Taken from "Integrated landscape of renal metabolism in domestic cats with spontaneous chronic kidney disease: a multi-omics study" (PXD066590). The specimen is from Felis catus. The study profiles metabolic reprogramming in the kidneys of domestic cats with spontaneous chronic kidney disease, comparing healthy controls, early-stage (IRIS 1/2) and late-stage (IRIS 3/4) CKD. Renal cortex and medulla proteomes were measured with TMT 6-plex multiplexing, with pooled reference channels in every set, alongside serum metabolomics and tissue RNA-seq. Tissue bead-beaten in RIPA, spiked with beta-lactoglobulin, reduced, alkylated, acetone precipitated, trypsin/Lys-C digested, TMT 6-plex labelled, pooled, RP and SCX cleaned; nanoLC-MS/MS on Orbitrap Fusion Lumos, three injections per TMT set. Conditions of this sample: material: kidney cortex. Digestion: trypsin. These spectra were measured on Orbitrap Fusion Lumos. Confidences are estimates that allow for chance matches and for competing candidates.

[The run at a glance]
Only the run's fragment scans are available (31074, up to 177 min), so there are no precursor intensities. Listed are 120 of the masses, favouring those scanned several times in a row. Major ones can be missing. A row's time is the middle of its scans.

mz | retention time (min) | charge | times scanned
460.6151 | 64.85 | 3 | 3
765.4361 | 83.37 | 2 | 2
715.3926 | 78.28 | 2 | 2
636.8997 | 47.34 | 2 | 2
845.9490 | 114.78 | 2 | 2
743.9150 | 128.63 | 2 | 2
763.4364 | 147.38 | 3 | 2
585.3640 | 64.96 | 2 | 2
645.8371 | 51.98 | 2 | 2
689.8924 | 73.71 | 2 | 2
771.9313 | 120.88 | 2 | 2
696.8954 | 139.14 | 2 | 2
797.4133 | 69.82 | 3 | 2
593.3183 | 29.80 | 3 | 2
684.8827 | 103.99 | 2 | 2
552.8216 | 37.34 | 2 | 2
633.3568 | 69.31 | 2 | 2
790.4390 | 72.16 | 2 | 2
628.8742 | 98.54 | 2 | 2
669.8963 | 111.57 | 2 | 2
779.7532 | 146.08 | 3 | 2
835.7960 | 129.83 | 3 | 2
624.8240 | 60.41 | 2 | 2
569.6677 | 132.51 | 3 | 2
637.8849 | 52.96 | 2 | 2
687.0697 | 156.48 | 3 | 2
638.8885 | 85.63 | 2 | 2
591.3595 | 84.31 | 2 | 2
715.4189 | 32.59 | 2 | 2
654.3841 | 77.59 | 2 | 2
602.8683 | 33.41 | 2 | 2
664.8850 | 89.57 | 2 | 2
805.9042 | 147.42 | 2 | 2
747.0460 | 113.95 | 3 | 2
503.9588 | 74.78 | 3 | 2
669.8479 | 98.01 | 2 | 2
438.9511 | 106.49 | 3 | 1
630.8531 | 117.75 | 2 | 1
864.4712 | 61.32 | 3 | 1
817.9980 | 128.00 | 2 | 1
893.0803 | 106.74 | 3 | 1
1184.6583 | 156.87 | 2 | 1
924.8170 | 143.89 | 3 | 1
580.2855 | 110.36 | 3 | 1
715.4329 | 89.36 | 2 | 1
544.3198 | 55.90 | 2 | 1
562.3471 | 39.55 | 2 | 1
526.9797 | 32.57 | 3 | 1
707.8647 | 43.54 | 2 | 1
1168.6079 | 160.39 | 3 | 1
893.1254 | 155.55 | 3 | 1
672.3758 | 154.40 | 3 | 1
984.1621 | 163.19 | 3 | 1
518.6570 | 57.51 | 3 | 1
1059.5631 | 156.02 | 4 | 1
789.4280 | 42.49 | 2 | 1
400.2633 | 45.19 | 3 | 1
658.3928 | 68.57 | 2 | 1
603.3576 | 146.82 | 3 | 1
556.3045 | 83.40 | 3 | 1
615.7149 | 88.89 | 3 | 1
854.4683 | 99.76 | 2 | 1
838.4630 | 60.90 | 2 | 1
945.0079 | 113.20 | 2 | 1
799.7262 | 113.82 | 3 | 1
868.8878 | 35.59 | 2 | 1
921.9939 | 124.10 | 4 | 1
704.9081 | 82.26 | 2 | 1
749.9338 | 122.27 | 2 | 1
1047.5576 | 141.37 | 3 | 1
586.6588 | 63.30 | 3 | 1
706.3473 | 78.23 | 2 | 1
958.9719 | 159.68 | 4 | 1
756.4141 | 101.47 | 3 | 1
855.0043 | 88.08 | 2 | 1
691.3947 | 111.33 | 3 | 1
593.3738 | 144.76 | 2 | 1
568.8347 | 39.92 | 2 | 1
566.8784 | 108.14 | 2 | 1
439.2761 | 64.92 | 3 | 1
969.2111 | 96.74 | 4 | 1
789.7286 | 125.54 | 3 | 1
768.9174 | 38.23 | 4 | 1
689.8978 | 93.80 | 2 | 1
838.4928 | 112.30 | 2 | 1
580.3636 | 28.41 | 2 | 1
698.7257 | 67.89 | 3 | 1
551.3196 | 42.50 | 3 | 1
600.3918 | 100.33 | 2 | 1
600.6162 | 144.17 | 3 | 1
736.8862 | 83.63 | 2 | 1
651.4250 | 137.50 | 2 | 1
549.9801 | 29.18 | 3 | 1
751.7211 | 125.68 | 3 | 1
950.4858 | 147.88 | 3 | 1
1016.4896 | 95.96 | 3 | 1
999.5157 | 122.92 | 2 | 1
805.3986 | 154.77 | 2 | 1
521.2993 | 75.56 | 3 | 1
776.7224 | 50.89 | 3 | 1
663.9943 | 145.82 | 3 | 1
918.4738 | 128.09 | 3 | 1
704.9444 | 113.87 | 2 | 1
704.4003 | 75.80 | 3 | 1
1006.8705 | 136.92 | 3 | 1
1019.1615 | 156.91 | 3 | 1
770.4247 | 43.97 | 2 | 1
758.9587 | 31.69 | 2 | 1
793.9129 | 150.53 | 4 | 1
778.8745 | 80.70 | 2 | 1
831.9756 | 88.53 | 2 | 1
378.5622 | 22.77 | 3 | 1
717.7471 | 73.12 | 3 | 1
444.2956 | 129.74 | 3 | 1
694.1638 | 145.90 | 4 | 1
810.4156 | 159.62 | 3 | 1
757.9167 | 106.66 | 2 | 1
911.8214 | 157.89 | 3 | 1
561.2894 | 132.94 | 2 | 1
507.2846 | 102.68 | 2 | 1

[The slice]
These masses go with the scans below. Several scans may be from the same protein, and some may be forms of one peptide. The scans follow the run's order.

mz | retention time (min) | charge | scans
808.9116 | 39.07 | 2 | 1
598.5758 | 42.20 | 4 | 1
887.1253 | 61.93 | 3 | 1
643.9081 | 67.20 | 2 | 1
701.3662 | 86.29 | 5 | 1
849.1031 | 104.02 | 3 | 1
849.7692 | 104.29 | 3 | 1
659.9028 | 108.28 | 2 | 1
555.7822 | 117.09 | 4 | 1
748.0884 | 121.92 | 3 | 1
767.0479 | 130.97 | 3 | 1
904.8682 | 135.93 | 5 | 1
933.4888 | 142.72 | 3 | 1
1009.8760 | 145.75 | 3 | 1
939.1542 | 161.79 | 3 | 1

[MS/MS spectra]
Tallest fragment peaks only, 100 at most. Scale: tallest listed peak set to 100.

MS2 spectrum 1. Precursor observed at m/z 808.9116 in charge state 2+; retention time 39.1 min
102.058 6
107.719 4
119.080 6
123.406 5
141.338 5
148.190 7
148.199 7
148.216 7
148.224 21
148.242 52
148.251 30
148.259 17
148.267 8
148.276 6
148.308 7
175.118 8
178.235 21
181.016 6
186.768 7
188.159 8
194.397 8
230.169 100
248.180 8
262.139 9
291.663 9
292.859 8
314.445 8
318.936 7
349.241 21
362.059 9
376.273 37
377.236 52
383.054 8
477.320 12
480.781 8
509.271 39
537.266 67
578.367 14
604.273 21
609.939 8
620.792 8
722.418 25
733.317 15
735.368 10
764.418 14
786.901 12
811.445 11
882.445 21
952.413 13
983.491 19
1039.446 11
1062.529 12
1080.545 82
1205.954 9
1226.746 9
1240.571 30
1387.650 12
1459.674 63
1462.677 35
Matched peaks: 376.27 -> y(1), 477.32 -> y(2), 578.37 -> y(3), 722.42 -> y(5), 882.45 -> y(6), 983.49 -> y(7), 1080.55 -> y(8), 1240.57 -> y(9), 620.79 -> y(9)²⁺, 377.24 -> b(1), 537.27 -> b(2), 735.37 -> b(4), 952.41 -> b(6), 1039.45 -> b(7), 1062.53 -> y(8)-H2O, 349.24 -> a(1), 509.27 -> a(2), 230.17 -> tag ion
Suggested sequence: [TMT6plex]-FC[Carbamidomethyl]PTC[Carbamidomethyl]GSTTK[TMT6plex]
Certainty: secure

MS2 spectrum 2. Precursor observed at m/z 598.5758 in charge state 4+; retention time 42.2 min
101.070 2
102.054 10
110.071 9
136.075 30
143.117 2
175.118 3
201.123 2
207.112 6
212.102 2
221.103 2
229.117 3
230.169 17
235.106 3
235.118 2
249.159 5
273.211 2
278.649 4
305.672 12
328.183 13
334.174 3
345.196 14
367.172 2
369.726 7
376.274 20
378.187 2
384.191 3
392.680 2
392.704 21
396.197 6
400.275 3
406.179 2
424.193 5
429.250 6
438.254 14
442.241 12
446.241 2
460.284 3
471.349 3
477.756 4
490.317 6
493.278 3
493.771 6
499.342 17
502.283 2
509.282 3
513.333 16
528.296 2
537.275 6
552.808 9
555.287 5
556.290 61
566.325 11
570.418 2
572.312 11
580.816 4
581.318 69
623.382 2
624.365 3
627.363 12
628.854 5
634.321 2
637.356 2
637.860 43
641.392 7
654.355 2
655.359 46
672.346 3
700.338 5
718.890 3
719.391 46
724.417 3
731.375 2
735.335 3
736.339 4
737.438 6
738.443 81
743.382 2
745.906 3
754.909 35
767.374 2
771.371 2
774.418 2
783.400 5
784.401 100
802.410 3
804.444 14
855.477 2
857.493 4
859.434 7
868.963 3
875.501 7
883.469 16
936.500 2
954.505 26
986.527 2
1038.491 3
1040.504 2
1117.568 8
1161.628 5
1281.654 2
Matched peaks: 376.27 -> y(1), 513.33 -> y(2), 641.39 -> y(3), 738.44 -> y(4), 369.73 -> y(4)²⁺, 875.50 -> y(5), 438.25 -> y(5)²⁺, 502.28 -> y(6)²⁺, 552.81 -> y(7)²⁺, 1161.63 -> y(8), 581.32 -> y(8)²⁺, 637.86 -> y(9)²⁺, 719.39 -> y(10)²⁺, 754.91 -> y(11)²⁺, 804.44 -> y(12)²⁺, 868.96 -> y(13)²⁺, 345.20 -> b(1), 556.29 -> b(3), 655.36 -> b(4), 784.40 -> b(5), 883.47 -> b(6), 954.51 -> b(7), 1117.57 -> b(8), 623.38 -> y(3)-H2O, 624.37 -> y(3)-NH3, 986.53 -> y(6)-NH3, 493.77 -> y(6)-NH3²⁺, 572.31 -> y(8)-H2O²⁺, 628.85 -> y(9)-H2O²⁺, 745.91 -> y(11)-H2O²⁺, 767.37 -> b(5)-NH3, 936.50 -> b(7)-H2O, 528.30 -> a(3), 627.36 -> a(4), 855.48 -> a(6), 201.12 -> int(VE-CO), 207.11 -> int(AY-CO), 212.10 -> int(PN), 229.12 -> int(VE), 235.11 -> int(AY), 235.12 -> int(HP), 328.18 -> int(VEV), 334.17 -> int(VAY), 367.17 -> int(TQH), 424.19 -> int(GTQH), 101.07 -> Imm-Q, 102.05 -> Imm-E, 110.07 -> Imm-H, 136.08 -> Imm-Y, 230.17 -> tag ion
Suggested sequence: [TMT6plex]-DPNVEVAYIGTQHPQHK[TMT6plex]
Certainty: secure
Likely co-fragmented peptide: [TMT6plex]-DTPTSAGPNSFNK[TMT6plex]/3 at m/z 598.65, with 446.24 -> b(2), 490.32 -> y(2), 724.42 -> y(4), 731.38 -> b(5), 802.41 -> b(6), 859.43 -> b(7)

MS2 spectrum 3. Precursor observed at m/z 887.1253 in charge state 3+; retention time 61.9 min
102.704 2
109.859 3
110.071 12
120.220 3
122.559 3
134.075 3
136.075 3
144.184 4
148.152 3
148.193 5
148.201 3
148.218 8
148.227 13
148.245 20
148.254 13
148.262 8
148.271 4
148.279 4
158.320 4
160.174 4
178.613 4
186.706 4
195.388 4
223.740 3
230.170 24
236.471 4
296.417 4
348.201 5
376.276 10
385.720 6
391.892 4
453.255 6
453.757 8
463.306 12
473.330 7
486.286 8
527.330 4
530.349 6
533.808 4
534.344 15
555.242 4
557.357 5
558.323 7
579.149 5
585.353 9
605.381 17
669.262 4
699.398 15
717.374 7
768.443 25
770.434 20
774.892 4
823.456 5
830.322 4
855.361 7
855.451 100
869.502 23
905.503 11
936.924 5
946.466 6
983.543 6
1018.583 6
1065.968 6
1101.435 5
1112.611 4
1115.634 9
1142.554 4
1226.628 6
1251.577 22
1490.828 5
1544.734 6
Matched peaks: 376.28 -> y(1), 463.31 -> y(2), 534.34 -> y(3), 605.38 -> y(4), 768.44 -> y(5), 905.50 -> y(6), 453.26 -> y(6)²⁺, 1018.58 -> y(7), 1115.63 -> y(8), 558.32 -> y(8)²⁺, 717.37 -> y(11)²⁺, 774.89 -> y(12)²⁺, 486.29 -> b(3), 585.35 -> b(4), 699.40 -> b(5), 770.43 -> b(6), 869.50 -> b(7), 983.54 -> b(8), 1226.63 -> b(10), 1544.73 -> b(13), 946.47 -> b(16)²⁺, 1142.55 -> b(20)²⁺, 557.36 -> a(4), 348.20 -> int(PLH), 110.07 -> Imm-H, 136.08 -> Imm-Y, 230.17 -> tag ion
Suggested sequence: [TMT6plex]-GAQVNAVNQN[Deamidated]GC[Carbamidomethyl]TPLHYAASK[TMT6plex]
Certainty: secure

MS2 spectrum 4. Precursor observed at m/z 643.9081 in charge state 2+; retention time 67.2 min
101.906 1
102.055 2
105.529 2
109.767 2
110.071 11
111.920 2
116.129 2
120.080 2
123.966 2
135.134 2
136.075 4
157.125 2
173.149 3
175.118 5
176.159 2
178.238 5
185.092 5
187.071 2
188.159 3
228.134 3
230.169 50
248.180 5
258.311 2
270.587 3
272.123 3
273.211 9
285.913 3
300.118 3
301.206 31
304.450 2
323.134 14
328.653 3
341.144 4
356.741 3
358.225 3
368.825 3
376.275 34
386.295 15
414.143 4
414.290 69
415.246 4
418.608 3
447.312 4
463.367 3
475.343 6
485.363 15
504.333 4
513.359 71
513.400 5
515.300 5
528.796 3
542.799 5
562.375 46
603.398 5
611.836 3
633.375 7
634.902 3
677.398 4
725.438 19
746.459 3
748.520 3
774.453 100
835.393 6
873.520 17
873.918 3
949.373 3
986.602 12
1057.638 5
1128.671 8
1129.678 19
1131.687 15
Matched peaks: 376.28 -> y(1), 475.34 -> y(2), 562.38 -> y(3), 677.40 -> y(4), 774.45 -> y(5), 873.52 -> y(6), 986.60 -> y(7), 301.21 -> b(1), 414.29 -> b(2), 513.36 -> b(3), 725.44 -> b(5), 273.21 -> a(1), 386.30 -> a(2), 485.36 -> a(3), 634.90 -> precursor-H2O²⁺, 300.12 -> int(PDS), 230.17 -> tag ion
Suggested sequence: [TMT6plex]-ALVPDSVK[TMT6plex]
Certainty: secure

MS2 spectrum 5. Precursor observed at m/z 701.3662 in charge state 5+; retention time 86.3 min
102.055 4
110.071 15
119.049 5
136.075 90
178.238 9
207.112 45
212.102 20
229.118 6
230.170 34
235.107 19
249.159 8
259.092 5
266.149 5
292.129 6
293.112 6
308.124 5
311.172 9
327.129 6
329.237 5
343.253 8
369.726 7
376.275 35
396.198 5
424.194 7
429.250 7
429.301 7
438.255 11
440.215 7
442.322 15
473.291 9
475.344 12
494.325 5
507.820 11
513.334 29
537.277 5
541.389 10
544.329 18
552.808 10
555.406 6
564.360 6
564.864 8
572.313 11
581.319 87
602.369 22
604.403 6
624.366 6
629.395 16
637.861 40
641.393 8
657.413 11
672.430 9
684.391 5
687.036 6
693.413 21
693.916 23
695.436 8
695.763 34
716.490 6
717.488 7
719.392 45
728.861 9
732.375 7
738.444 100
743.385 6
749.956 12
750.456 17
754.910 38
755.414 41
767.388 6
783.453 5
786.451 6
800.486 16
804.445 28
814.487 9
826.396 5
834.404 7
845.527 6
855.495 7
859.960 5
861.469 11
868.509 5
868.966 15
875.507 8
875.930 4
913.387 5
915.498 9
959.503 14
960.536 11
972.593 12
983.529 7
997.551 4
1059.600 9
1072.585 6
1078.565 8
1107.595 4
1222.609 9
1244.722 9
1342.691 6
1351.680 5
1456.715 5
Relative to scan 2, this peptide measures about 1111.52 Da heavier. Recurring here: that scan's y(5)²⁺, y(7)²⁺, y(8)²⁺, y(9)²⁺, y(10)²⁺, y(11)²⁺, y(12)²⁺ and y(13)²⁺. Moved by the same mass: scan 2's b(1) to 1456.72 (b(11) here).
Matched peaks: 376.28 -> y(1), 513.33 -> y(2), 641.39 -> y(3), 738.44 -> y(4), 369.73 -> y(4)²⁺, 875.51 -> y(5), 438.26 -> y(5)²⁺, 552.81 -> y(7)²⁺, 581.32 -> y(8)²⁺, 637.86 -> y(9)²⁺, 719.39 -> y(10)²⁺, 754.91 -> y(11)²⁺, 804.45 -> y(12)²⁺, 868.97 -> y(13)²⁺, 235.11 -> b(2), 292.13 -> b(3), 913.39 -> b(8), 1456.72 -> b(11), 728.86 -> b(11)²⁺, 834.40 -> b(13)²⁺, 624.37 -> y(3)-NH3, 572.31 -> y(8)-H2O²⁺, 859.96 -> y(13)-H2O²⁺, 207.11 -> a(2), 212.10 -> int(PN), 229.12 -> int(VE), 259.09 -> int(EE), 293.11 -> int(YE), 308.12 -> int(YGS), 311.17 -> int(PNV), 327.13 -> int(DPN), 424.19 -> int(GTQH), 429.30 -> int(AK[TMT6plex]), 440.22 -> int(PNVE), 473.29 -> int(K[TMT6plex]D), 544.33 -> int(AK[TMT6plex]D), 657.41 -> int(LAK[TMT6plex]D), 684.39 -> int(K[TMT6plex]DPN), 102.06 -> Imm-E, 110.07 -> Imm-H, 136.08 -> Imm-Y, 230.17 -> tag ion, 755.41 -> y(11)²⁺ M+1
Suggested sequence: AYGSYEELAK[TMT6plex]DPNVEVAYIGTQHPQHK[TMT6plex]
Certainty: secure

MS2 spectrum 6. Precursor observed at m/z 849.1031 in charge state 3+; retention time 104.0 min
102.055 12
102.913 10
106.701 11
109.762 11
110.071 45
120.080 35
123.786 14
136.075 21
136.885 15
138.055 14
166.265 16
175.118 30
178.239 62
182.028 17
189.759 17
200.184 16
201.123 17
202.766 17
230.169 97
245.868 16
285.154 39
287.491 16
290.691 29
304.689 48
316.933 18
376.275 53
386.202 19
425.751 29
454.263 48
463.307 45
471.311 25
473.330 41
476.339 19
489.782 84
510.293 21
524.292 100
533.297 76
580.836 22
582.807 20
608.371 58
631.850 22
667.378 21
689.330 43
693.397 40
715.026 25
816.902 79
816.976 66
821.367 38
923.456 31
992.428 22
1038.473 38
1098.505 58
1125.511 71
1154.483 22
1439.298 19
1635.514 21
Matched peaks: 376.28 -> y(1), 463.31 -> y(2), 693.40 -> y(4), 923.46 -> y(6), 1038.47 -> y(7), 1125.51 -> y(8), 471.31 -> b(2), 608.37 -> b(3), 304.69 -> b(3)²⁺, 425.75 -> b(5)²⁺, 454.26 -> b(6)²⁺, 489.78 -> b(7)²⁺, 533.30 -> b(8)²⁺, 524.29 -> b(8)-H2O²⁺, 580.84 -> b(9)-H2O²⁺, 201.12 -> int(SL), 102.06 -> Imm-E, 110.07 -> Imm-H, 230.17 -> tag ion
Suggested sequence: [TMT6plex]-QLHIEGASLELSDDDTESK[TMT6plex]
Certainty: secure

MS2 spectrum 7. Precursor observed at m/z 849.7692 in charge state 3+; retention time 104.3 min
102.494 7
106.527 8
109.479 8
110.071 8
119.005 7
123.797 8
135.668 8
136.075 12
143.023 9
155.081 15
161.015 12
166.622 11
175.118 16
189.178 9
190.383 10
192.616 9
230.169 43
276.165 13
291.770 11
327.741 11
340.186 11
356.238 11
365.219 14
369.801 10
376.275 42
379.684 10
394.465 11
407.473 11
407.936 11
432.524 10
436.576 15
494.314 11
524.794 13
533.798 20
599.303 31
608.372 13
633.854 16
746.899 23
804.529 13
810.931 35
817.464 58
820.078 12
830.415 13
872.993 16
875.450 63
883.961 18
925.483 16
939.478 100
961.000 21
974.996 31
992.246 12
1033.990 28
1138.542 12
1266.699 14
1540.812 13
Matched peaks: 599.30 -> y(6), 1266.70 -> b(9), 633.85 -> b(9)²⁺, 746.90 -> b(11)²⁺, 810.93 -> b(12)²⁺, 875.45 -> b(13)²⁺, 939.48 -> b(14)²⁺, 975.00 -> b(15)²⁺, 340.19 -> int(LPE), 365.22 -> int(PGPL), 230.17 -> tag ion
Suggested sequence: [TMT6plex]-ENQDRPLALPEQEQAPGPLES
Certainty: probable

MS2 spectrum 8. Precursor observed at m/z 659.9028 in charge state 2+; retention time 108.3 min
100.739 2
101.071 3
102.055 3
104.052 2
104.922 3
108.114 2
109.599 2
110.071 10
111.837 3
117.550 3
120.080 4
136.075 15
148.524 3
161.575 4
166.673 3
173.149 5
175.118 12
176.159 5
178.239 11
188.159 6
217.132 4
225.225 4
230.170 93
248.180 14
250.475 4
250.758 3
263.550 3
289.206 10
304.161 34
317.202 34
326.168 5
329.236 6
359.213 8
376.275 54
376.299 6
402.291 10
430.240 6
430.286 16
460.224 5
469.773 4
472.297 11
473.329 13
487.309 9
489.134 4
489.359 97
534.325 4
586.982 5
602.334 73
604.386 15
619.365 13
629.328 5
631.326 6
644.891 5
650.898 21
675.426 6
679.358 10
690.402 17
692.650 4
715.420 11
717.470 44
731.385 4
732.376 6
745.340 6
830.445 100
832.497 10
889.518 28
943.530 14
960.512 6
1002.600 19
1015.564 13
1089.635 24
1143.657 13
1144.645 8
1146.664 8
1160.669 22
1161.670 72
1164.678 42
Matched peaks: 376.28 -> y(1), 489.36 -> y(2), 604.39 -> y(3), 717.47 -> y(4), 832.50 -> y(5), 889.52 -> y(6), 1002.60 -> y(7), 317.20 -> b(1), 430.29 -> b(2), 487.31 -> b(3), 602.33 -> b(4), 715.42 -> b(5), 830.45 -> b(6), 943.53 -> b(7), 289.21 -> a(1), 402.29 -> a(2), 650.90 -> precursor-H2O²⁺, 230.17 -> tag ion
Suggested sequence: [TMT6plex]-SLGDLDLK[TMT6plex]
Certainty: secure

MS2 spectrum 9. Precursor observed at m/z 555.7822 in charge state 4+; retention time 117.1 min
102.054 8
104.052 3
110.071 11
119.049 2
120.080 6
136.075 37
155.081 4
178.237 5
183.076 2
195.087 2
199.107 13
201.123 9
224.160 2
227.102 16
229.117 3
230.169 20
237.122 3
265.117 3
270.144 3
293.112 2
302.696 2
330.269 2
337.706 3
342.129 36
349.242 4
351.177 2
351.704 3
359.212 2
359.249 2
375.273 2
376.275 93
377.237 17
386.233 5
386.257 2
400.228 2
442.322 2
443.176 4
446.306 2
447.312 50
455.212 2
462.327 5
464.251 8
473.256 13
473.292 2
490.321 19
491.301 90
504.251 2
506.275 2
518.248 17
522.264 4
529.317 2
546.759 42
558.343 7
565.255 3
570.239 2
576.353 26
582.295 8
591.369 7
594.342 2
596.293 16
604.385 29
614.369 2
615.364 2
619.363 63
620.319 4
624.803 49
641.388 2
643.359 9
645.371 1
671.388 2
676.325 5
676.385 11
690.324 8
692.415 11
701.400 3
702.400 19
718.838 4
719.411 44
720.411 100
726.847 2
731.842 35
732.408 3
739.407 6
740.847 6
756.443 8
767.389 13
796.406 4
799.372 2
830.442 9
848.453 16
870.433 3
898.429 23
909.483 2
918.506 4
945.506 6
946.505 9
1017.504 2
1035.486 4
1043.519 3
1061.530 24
Matched peaks: 376.28 -> y(1), 447.31 -> y(2), 224.16 -> y(2)²⁺, 576.35 -> y(3), 359.21 -> b(1), 506.28 -> b(2), 620.32 -> b(3), 767.39 -> b(4), 898.43 -> b(5), 1035.49 -> b(6), 518.25 -> b(6)²⁺, 546.76 -> b(7)²⁺, 596.29 -> b(8)²⁺, 624.80 -> b(9)²⁺, 690.32 -> b(10)²⁺, 740.85 -> b(11)²⁺, 359.25 -> y(1)-NH3, 558.34 -> y(3)-H2O, 731.84 -> b(11)-H2O²⁺, 870.43 -> a(5), 351.18 -> int(HGVG), 102.05 -> Imm-E, 104.05 -> Imm-M, 110.07 -> Imm-H, 120.08 -> Imm-F, 136.08 -> Imm-Y, 230.17 -> tag ion
Suggested sequence: [TMT6plex]-EFNFMHGVGMTYEAK[TMT6plex] as its M+1 isotope
Certainty: secure

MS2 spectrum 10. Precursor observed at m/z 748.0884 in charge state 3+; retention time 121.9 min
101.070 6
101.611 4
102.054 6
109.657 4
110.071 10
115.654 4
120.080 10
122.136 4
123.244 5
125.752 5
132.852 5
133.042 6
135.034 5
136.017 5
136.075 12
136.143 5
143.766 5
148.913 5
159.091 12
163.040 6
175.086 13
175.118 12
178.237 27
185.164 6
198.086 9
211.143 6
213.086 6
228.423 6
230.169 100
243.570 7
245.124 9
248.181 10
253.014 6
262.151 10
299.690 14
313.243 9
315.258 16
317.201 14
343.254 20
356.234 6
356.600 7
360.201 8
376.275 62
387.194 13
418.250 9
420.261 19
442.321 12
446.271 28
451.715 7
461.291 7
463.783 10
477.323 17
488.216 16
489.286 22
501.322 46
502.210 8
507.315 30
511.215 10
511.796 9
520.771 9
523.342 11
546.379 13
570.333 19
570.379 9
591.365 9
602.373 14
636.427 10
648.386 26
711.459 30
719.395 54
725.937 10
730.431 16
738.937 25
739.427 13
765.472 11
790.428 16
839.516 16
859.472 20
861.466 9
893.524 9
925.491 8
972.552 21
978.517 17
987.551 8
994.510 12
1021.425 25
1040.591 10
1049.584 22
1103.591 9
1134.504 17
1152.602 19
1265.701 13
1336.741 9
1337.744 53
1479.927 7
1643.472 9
Matched peaks: 376.28 -> y(1), 507.32 -> y(2), 719.40 -> y(4), 360.20 -> y(4)²⁺, 790.43 -> y(5), 861.47 -> y(6), 1103.59 -> y(8), 501.32 -> b(3), 711.46 -> b(5), 839.52 -> b(6), 1040.59 -> b(8), 101.07 -> Imm-Q, 102.05 -> Imm-E, 230.17 -> tag ion
Suggested sequence: [TMT6plex]-ATVPLQSNVIEAAPDMK[TMT6plex]
Certainty: secure

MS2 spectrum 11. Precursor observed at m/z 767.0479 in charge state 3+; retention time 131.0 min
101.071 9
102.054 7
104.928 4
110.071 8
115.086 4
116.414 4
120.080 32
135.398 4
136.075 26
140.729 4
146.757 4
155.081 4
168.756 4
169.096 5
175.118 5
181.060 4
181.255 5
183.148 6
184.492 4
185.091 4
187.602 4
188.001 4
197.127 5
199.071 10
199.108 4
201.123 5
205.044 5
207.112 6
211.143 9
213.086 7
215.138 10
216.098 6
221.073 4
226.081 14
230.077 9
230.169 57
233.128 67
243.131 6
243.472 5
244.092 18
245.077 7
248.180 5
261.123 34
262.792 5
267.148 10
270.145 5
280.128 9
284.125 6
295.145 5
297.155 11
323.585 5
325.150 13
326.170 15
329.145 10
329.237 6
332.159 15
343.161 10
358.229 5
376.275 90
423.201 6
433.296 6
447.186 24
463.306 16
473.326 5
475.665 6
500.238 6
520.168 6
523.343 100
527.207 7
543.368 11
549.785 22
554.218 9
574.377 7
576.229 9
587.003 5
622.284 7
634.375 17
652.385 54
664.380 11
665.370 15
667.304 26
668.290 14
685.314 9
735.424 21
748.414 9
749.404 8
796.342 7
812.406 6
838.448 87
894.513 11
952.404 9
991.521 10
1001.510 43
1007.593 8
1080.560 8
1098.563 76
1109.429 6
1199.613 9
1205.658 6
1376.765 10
Matched peaks: 376.28 -> y(1), 523.34 -> y(2), 652.39 -> y(3), 838.45 -> y(5), 1001.51 -> y(6), 1098.56 -> y(7), 549.79 -> y(7)²⁺, 1199.61 -> y(8), 244.09 -> b(2), 343.16 -> b(3), 685.31 -> b(6), 634.38 -> y(3)-H2O, 749.40 -> y(4)-H2O, 1080.56 -> y(7)-H2O, 226.08 -> b(2)-H2O, 325.15 -> b(3)-H2O, 554.22 -> b(5)-H2O, 667.30 -> b(6)-H2O, 668.29 -> b(6)-NH3, 796.34 -> b(7)-NH3, 102.05 -> a(1), 216.10 -> a(2), 197.13 -> int(LT-H2O), 199.11 -> int(TP), 201.12 -> int(SL), 215.14 -> int(LT), 230.08 -> int(DN), 233.13 -> int(PY-CO), 245.08 -> int(DE), 261.12 -> int(PY), 329.15 -> int(NVD), 332.16 -> int(PYA), 447.19 -> int(PYAD), 576.23 -> int(PYADE), 101.07 -> Imm-Q, 120.08 -> Imm-F, 136.08 -> Imm-Y, 230.17 -> tag ion
Suggested sequence: ENVDNLQSSLTPYADEFK[TMT6plex]
Certainty: secure

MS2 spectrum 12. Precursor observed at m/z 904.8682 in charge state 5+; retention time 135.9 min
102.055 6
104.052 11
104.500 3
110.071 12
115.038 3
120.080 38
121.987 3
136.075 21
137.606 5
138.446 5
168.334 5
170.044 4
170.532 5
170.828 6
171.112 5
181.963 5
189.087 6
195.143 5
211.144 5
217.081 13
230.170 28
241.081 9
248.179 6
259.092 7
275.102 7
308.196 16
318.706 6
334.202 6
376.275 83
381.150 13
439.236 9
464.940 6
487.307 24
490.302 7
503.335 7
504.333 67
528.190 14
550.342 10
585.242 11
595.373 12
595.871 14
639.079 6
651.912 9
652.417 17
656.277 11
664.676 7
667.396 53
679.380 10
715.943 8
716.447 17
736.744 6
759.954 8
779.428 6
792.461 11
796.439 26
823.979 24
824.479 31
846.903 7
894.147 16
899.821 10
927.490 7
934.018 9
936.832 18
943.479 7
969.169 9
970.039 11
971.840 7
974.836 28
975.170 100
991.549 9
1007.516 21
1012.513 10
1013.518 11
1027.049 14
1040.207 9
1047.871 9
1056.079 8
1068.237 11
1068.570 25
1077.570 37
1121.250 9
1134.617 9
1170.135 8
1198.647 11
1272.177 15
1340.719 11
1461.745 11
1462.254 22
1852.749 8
Matched peaks: 376.28 -> y(1), 504.33 -> y(2), 667.40 -> y(3), 334.20 -> y(3)²⁺, 796.44 -> y(4), 1012.51 -> y(6), 490.30 -> b(4)²⁺, 595.37 -> b(6)²⁺, 651.91 -> b(7)²⁺, 715.94 -> b(8)²⁺, 823.98 -> b(10)²⁺, 934.02 -> b(12)²⁺, 1027.05 -> b(14)²⁺, 1077.57 -> b(15)²⁺, 1461.75 -> b(22)²⁺, 974.84 -> b(22)³⁺, 487.31 -> y(2)-NH3, 1068.57 -> b(15)-H2O²⁺, 189.09 -> int(SE-CO), 211.14 -> int(PI), 217.08 -> int(SE), 241.08 -> int(EE-H2O), 259.09 -> int(EE), 308.20 -> int(PPL), 381.15 -> int(HQD), 439.24 -> int(PPLM), 102.06 -> Imm-E, 104.05 -> Imm-M, 110.07 -> Imm-H, 120.08 -> Imm-F, 136.08 -> Imm-Y, 230.17 -> tag ion, 595.87 -> b(6)²⁺ M+1, 652.42 -> b(7)²⁺ M+1, 716.45 -> b(8)²⁺ M+1, 824.48 -> b(10)²⁺ M+1, 975.17 -> b(22)³⁺ M+1, 1013.52 -> y(6) M+1, 1462.25 -> b(22)²⁺ M+1
Suggested sequence: [TMT6plex]-TYQK[TMT6plex]PIIQSEYGADTIAGFHQDPPLMFSEEYQK[TMT6plex] as its M+1 isotope
Certainty: probable

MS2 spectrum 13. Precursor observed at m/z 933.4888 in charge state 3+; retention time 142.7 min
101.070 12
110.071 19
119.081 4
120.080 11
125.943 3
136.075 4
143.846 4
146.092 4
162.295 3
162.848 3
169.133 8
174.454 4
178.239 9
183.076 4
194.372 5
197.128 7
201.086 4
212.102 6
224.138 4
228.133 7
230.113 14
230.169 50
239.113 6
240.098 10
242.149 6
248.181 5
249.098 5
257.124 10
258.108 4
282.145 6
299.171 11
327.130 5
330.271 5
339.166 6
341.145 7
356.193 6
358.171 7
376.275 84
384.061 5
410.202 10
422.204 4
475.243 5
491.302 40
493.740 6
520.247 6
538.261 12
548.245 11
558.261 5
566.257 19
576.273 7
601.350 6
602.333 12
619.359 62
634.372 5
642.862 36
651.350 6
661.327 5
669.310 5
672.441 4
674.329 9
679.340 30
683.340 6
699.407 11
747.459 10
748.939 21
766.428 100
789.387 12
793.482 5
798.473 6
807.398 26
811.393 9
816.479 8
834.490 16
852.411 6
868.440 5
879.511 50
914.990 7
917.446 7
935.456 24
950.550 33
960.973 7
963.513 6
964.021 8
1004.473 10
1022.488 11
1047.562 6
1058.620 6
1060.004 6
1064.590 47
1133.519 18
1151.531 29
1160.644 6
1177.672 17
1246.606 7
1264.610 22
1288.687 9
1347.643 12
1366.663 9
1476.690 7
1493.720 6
Matched peaks: 376.28 -> y(1), 491.30 -> y(2), 619.36 -> y(3), 766.43 -> y(4), 879.51 -> y(5), 950.55 -> y(6), 1064.59 -> y(7), 1177.67 -> y(8), 201.09 -> b(2), 566.26 -> b(5), 679.34 -> b(6), 807.40 -> b(7), 935.46 -> b(8), 1022.49 -> b(9), 1151.53 -> b(10), 576.27 -> b(10)²⁺, 1264.61 -> b(11), 683.34 -> b(12)²⁺, 1493.72 -> b(13), 811.39 -> b(14)²⁺, 601.35 -> y(3)-H2O, 602.33 -> y(3)-NH3, 1047.56 -> y(7)-NH3, 1160.64 -> y(8)-NH3, 183.08 -> b(2)-H2O, 282.15 -> b(3)-H2O, 548.25 -> b(5)-H2O, 661.33 -> b(6)-H2O, 789.39 -> b(7)-H2O, 917.45 -> b(8)-H2O, 1004.47 -> b(9)-H2O, 1133.52 -> b(10)-H2O, 1246.61 -> b(11)-H2O, 1347.64 -> b(12)-H2O, 674.33 -> b(12)-H2O²⁺, 1476.69 -> b(13)-NH3, 538.26 -> a(5), 212.10 -> int(TQ-H2O), 228.13 -> int(LN), 230.11 -> int(TQ), 242.15 -> int(LQ), 257.12 -> int(QQ), 299.17 -> int(LNA), 356.19 -> int(QLN), 358.17 -> int(TQQ), 101.07 -> Imm-Q, 110.07 -> Imm-H, 120.08 -> Imm-F, 230.17 -> tag ion
Suggested sequence: EAVEHLQQSELTQQLNALFQDK[TMT6plex]
Certainty: secure

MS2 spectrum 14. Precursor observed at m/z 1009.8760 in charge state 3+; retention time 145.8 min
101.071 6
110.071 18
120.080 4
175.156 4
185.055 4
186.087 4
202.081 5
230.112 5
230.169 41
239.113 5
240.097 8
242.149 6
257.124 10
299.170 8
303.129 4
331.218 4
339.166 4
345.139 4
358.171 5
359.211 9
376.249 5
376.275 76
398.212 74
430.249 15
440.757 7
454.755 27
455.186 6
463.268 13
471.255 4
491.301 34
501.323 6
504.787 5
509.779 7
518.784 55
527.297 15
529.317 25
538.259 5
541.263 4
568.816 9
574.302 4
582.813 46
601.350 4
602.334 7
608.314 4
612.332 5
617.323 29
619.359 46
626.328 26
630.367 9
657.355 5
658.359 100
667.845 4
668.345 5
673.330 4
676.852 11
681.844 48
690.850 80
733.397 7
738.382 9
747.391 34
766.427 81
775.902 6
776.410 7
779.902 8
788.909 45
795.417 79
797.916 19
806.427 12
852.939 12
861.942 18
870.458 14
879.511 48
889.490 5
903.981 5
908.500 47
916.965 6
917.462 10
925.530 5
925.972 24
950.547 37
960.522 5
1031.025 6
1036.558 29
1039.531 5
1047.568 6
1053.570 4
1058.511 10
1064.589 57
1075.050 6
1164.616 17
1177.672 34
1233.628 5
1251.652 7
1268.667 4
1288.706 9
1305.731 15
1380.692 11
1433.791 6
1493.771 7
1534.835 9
Compared with scan 13, this peptide measures about 229.16 Da heavier. The peaks in common include scan 13's y(1), y(2), y(3), y(4), y(5), y(6), y(7) and y(8). Moved by the same mass: scan 13's b(2) to 430.25, b(5) to 795.42, b(6) to 908.50, b(7) to 1036.56, b(8) to 1164.62.
Matched peaks: 376.28 -> y(1), 491.30 -> y(2), 619.36 -> y(3), 766.43 -> y(4), 879.51 -> y(5), 950.55 -> y(6), 1064.59 -> y(7), 1177.67 -> y(8), 1305.73 -> y(9), 1433.79 -> y(10), 1534.84 -> y(11), 359.21 -> b(1), 430.25 -> b(2), 529.32 -> b(3), 658.36 -> b(4), 795.42 -> b(5), 398.21 -> b(5)²⁺, 908.50 -> b(6), 454.76 -> b(6)²⁺, 1036.56 -> b(7), 518.78 -> b(7)²⁺, 1164.62 -> b(8), 582.81 -> b(8)²⁺, 1251.65 -> b(9), 626.33 -> b(9)²⁺, 1380.69 -> b(10), 690.85 -> b(10)²⁺, 1493.77 -> b(11), 747.39 -> b(11)²⁺, 797.92 -> b(12)²⁺, 861.94 -> b(13)²⁺, 925.97 -> b(14)²⁺, 1039.53 -> b(16)²⁺, 1075.05 -> b(17)²⁺, 601.35 -> y(3)-H2O, 602.33 -> y(3)-NH3, 1047.57 -> y(7)-NH3, 1288.71 -> y(9)-NH3, 509.78 -> b(7)-H2O²⁺, 574.30 -> b(8)-NH3²⁺, 1233.63 -> b(9)-H2O, 617.32 -> b(9)-H2O²⁺, 681.84 -> b(10)-H2O²⁺, 738.38 -> b(11)-H2O²⁺, 788.91 -> b(12)-H2O²⁺, 852.94 -> b(13)-H2O²⁺, 916.97 -> b(14)-H2O²⁺, 917.46 -> b(14)-NH3²⁺, 1031.03 -> b(16)-NH3²⁺, 331.22 -> a(1), 501.32 -> a(3), 630.37 -> a(4), 186.09 -> int(NA), 230.11 -> int(TQ), 242.15 -> int(LQ), 257.12 -> int(QQ), 299.17 -> int(LNA), 345.14 -> int(QSE), 358.17 -> int(TQQ), 471.26 -> int(LTQQ), 101.07 -> Imm-Q, 110.07 -> Imm-H, 120.08 -> Imm-F, 230.17 -> tag ion
Suggested sequence: [TMT6plex]-EAVEHLQQSELTQQLNALFQDK[TMT6plex]
Certainty: secure

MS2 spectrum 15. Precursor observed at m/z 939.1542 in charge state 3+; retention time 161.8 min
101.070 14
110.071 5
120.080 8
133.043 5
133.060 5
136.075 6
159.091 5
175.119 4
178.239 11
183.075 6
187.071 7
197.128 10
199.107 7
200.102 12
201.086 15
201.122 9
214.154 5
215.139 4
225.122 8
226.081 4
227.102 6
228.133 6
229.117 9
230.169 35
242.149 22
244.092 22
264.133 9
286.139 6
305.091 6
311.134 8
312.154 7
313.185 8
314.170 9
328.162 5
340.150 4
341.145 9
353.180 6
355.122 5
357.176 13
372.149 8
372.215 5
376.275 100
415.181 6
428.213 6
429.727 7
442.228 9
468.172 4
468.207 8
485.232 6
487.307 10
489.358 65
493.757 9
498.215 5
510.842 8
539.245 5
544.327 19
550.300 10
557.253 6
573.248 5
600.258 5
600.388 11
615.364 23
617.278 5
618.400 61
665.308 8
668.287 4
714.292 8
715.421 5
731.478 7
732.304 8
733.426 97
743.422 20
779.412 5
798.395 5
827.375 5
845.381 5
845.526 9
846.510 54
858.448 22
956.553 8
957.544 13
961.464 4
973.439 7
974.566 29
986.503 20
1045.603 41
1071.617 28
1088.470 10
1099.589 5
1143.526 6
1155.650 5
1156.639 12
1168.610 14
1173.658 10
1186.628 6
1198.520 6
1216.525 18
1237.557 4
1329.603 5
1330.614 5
Matched peaks: 376.28 -> y(1), 489.36 -> y(2), 618.40 -> y(3), 733.43 -> y(4), 846.51 -> y(5), 974.57 -> y(6), 1045.60 -> y(7), 1173.66 -> y(8), 229.12 -> b(2), 286.14 -> b(3), 415.18 -> b(4), 617.28 -> b(6), 732.30 -> b(7), 845.38 -> b(8), 973.44 -> b(9), 1088.47 -> b(10), 1216.53 -> b(11), 1329.60 -> b(12), 600.39 -> y(3)-H2O, 715.42 -> y(4)-H2O, 956.55 -> y(6)-H2O, 957.54 -> y(6)-NH3, 1155.65 -> y(8)-H2O, 1156.64 -> y(8)-NH3, 498.22 -> b(5)-H2O, 714.29 -> b(7)-H2O, 827.38 -> b(8)-H2O, 1198.52 -> b(11)-H2O, 201.12 -> a(2), 183.08 -> int(AE-H2O), 187.07 -> int(GE), 200.10 -> int(QA), 201.09 -> int(AE), 214.15 -> int(LQ-CO), 242.15 -> int(LQ), 244.09 -> int(QD), 313.19 -> int(QIA), 314.17 -> int(IAE), 328.16 -> int(QAQ), 357.18 -> int(DLQ), 372.15 -> int(QDQ), 428.21 -> int(DQIA), 442.23 -> int(QIAE), 485.23 -> int(LQDQ), 101.07 -> Imm-Q, 230.17 -> tag ion, 1330.61 -> b(12) M+1
Suggested sequence: LDGETTDLQDQIAELQAQIDELK[TMT6plex]
Certainty: secure

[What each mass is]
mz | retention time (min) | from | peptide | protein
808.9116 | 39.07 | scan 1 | [TMT6plex]-FC[Carbamidomethyl]PTC[Carbamidomethyl]GSTTK[TMT6plex] | NUDT12
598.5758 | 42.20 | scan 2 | [TMT6plex]-DPNVEVAYIGTQHPQHK[TMT6plex] | BAX
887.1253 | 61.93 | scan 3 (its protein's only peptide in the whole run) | [TMT6plex]-GAQVNAVNQN[Deamidated]GC[Carbamidomethyl]TPLHYAASK[TMT6plex] | PSMD10 (rests on one peptide)
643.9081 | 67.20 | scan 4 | [TMT6plex]-ALVPDSVK[TMT6plex] | ENY2
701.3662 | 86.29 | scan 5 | AYGSYEELAK[TMT6plex]DPNVEVAYIGTQHPQHK[TMT6plex] | BAX
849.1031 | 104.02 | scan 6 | [TMT6plex]-QLHIEGASLELSDDDTESK[TMT6plex] | MYH10
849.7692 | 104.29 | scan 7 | [TMT6plex]-ENQDRPLALPEQEQAPGPLES | APOA4
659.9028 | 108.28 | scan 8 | [TMT6plex]-SLGDLDLK[TMT6plex] | PPM1K
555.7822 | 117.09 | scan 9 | [TMT6plex]-EFNFMHGVGMTYEAK[TMT6plex] as its M+1 isotope | BAX
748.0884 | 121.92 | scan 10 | [TMT6plex]-ATVPLQSNVIEAAPDMK[TMT6plex] | DNAJC13
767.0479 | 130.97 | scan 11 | ENVDNLQSSLTPYADEFK[TMT6plex] | APOA4
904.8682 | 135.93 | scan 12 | [TMT6plex]-TYQK[TMT6plex]PIIQSEYGADTIAGFHQDPPLMFSEEYQK[TMT6plex] as its M+1 isotope | GUSB
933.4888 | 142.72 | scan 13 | EAVEHLQQSELTQQLNALFQDK[TMT6plex] | APOA4
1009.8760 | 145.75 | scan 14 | [TMT6plex]-EAVEHLQQSELTQQLNALFQDK[TMT6plex] | APOA4
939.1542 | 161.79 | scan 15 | LDGETTDLQDQIAELQAQIDELK[TMT6plex] | MYH10

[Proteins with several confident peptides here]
- Scans 2, 5 and 9: 3 peptides of Trans-1,2-dihydrobenzene-1,2-diol dehydrogenase (BAX, A0ABI7Y8B6). These scans cover residues 54-80 and 277-291 of its 335 residues.
- Scans 6 and 15: 2 peptides of Myosin heavy chain 10 (MYH10, A0ABI7YZ31). These scans cover residues 1100-1122 and 1985-2003 of its 2016 residues.
- Scans 7, 11, 13 and 14: 3 peptides of Apolipoprotein A-IV (APOA4, M3W955). These scans cover residues 44-65, 170-187 and 362-382 of its 382 residues.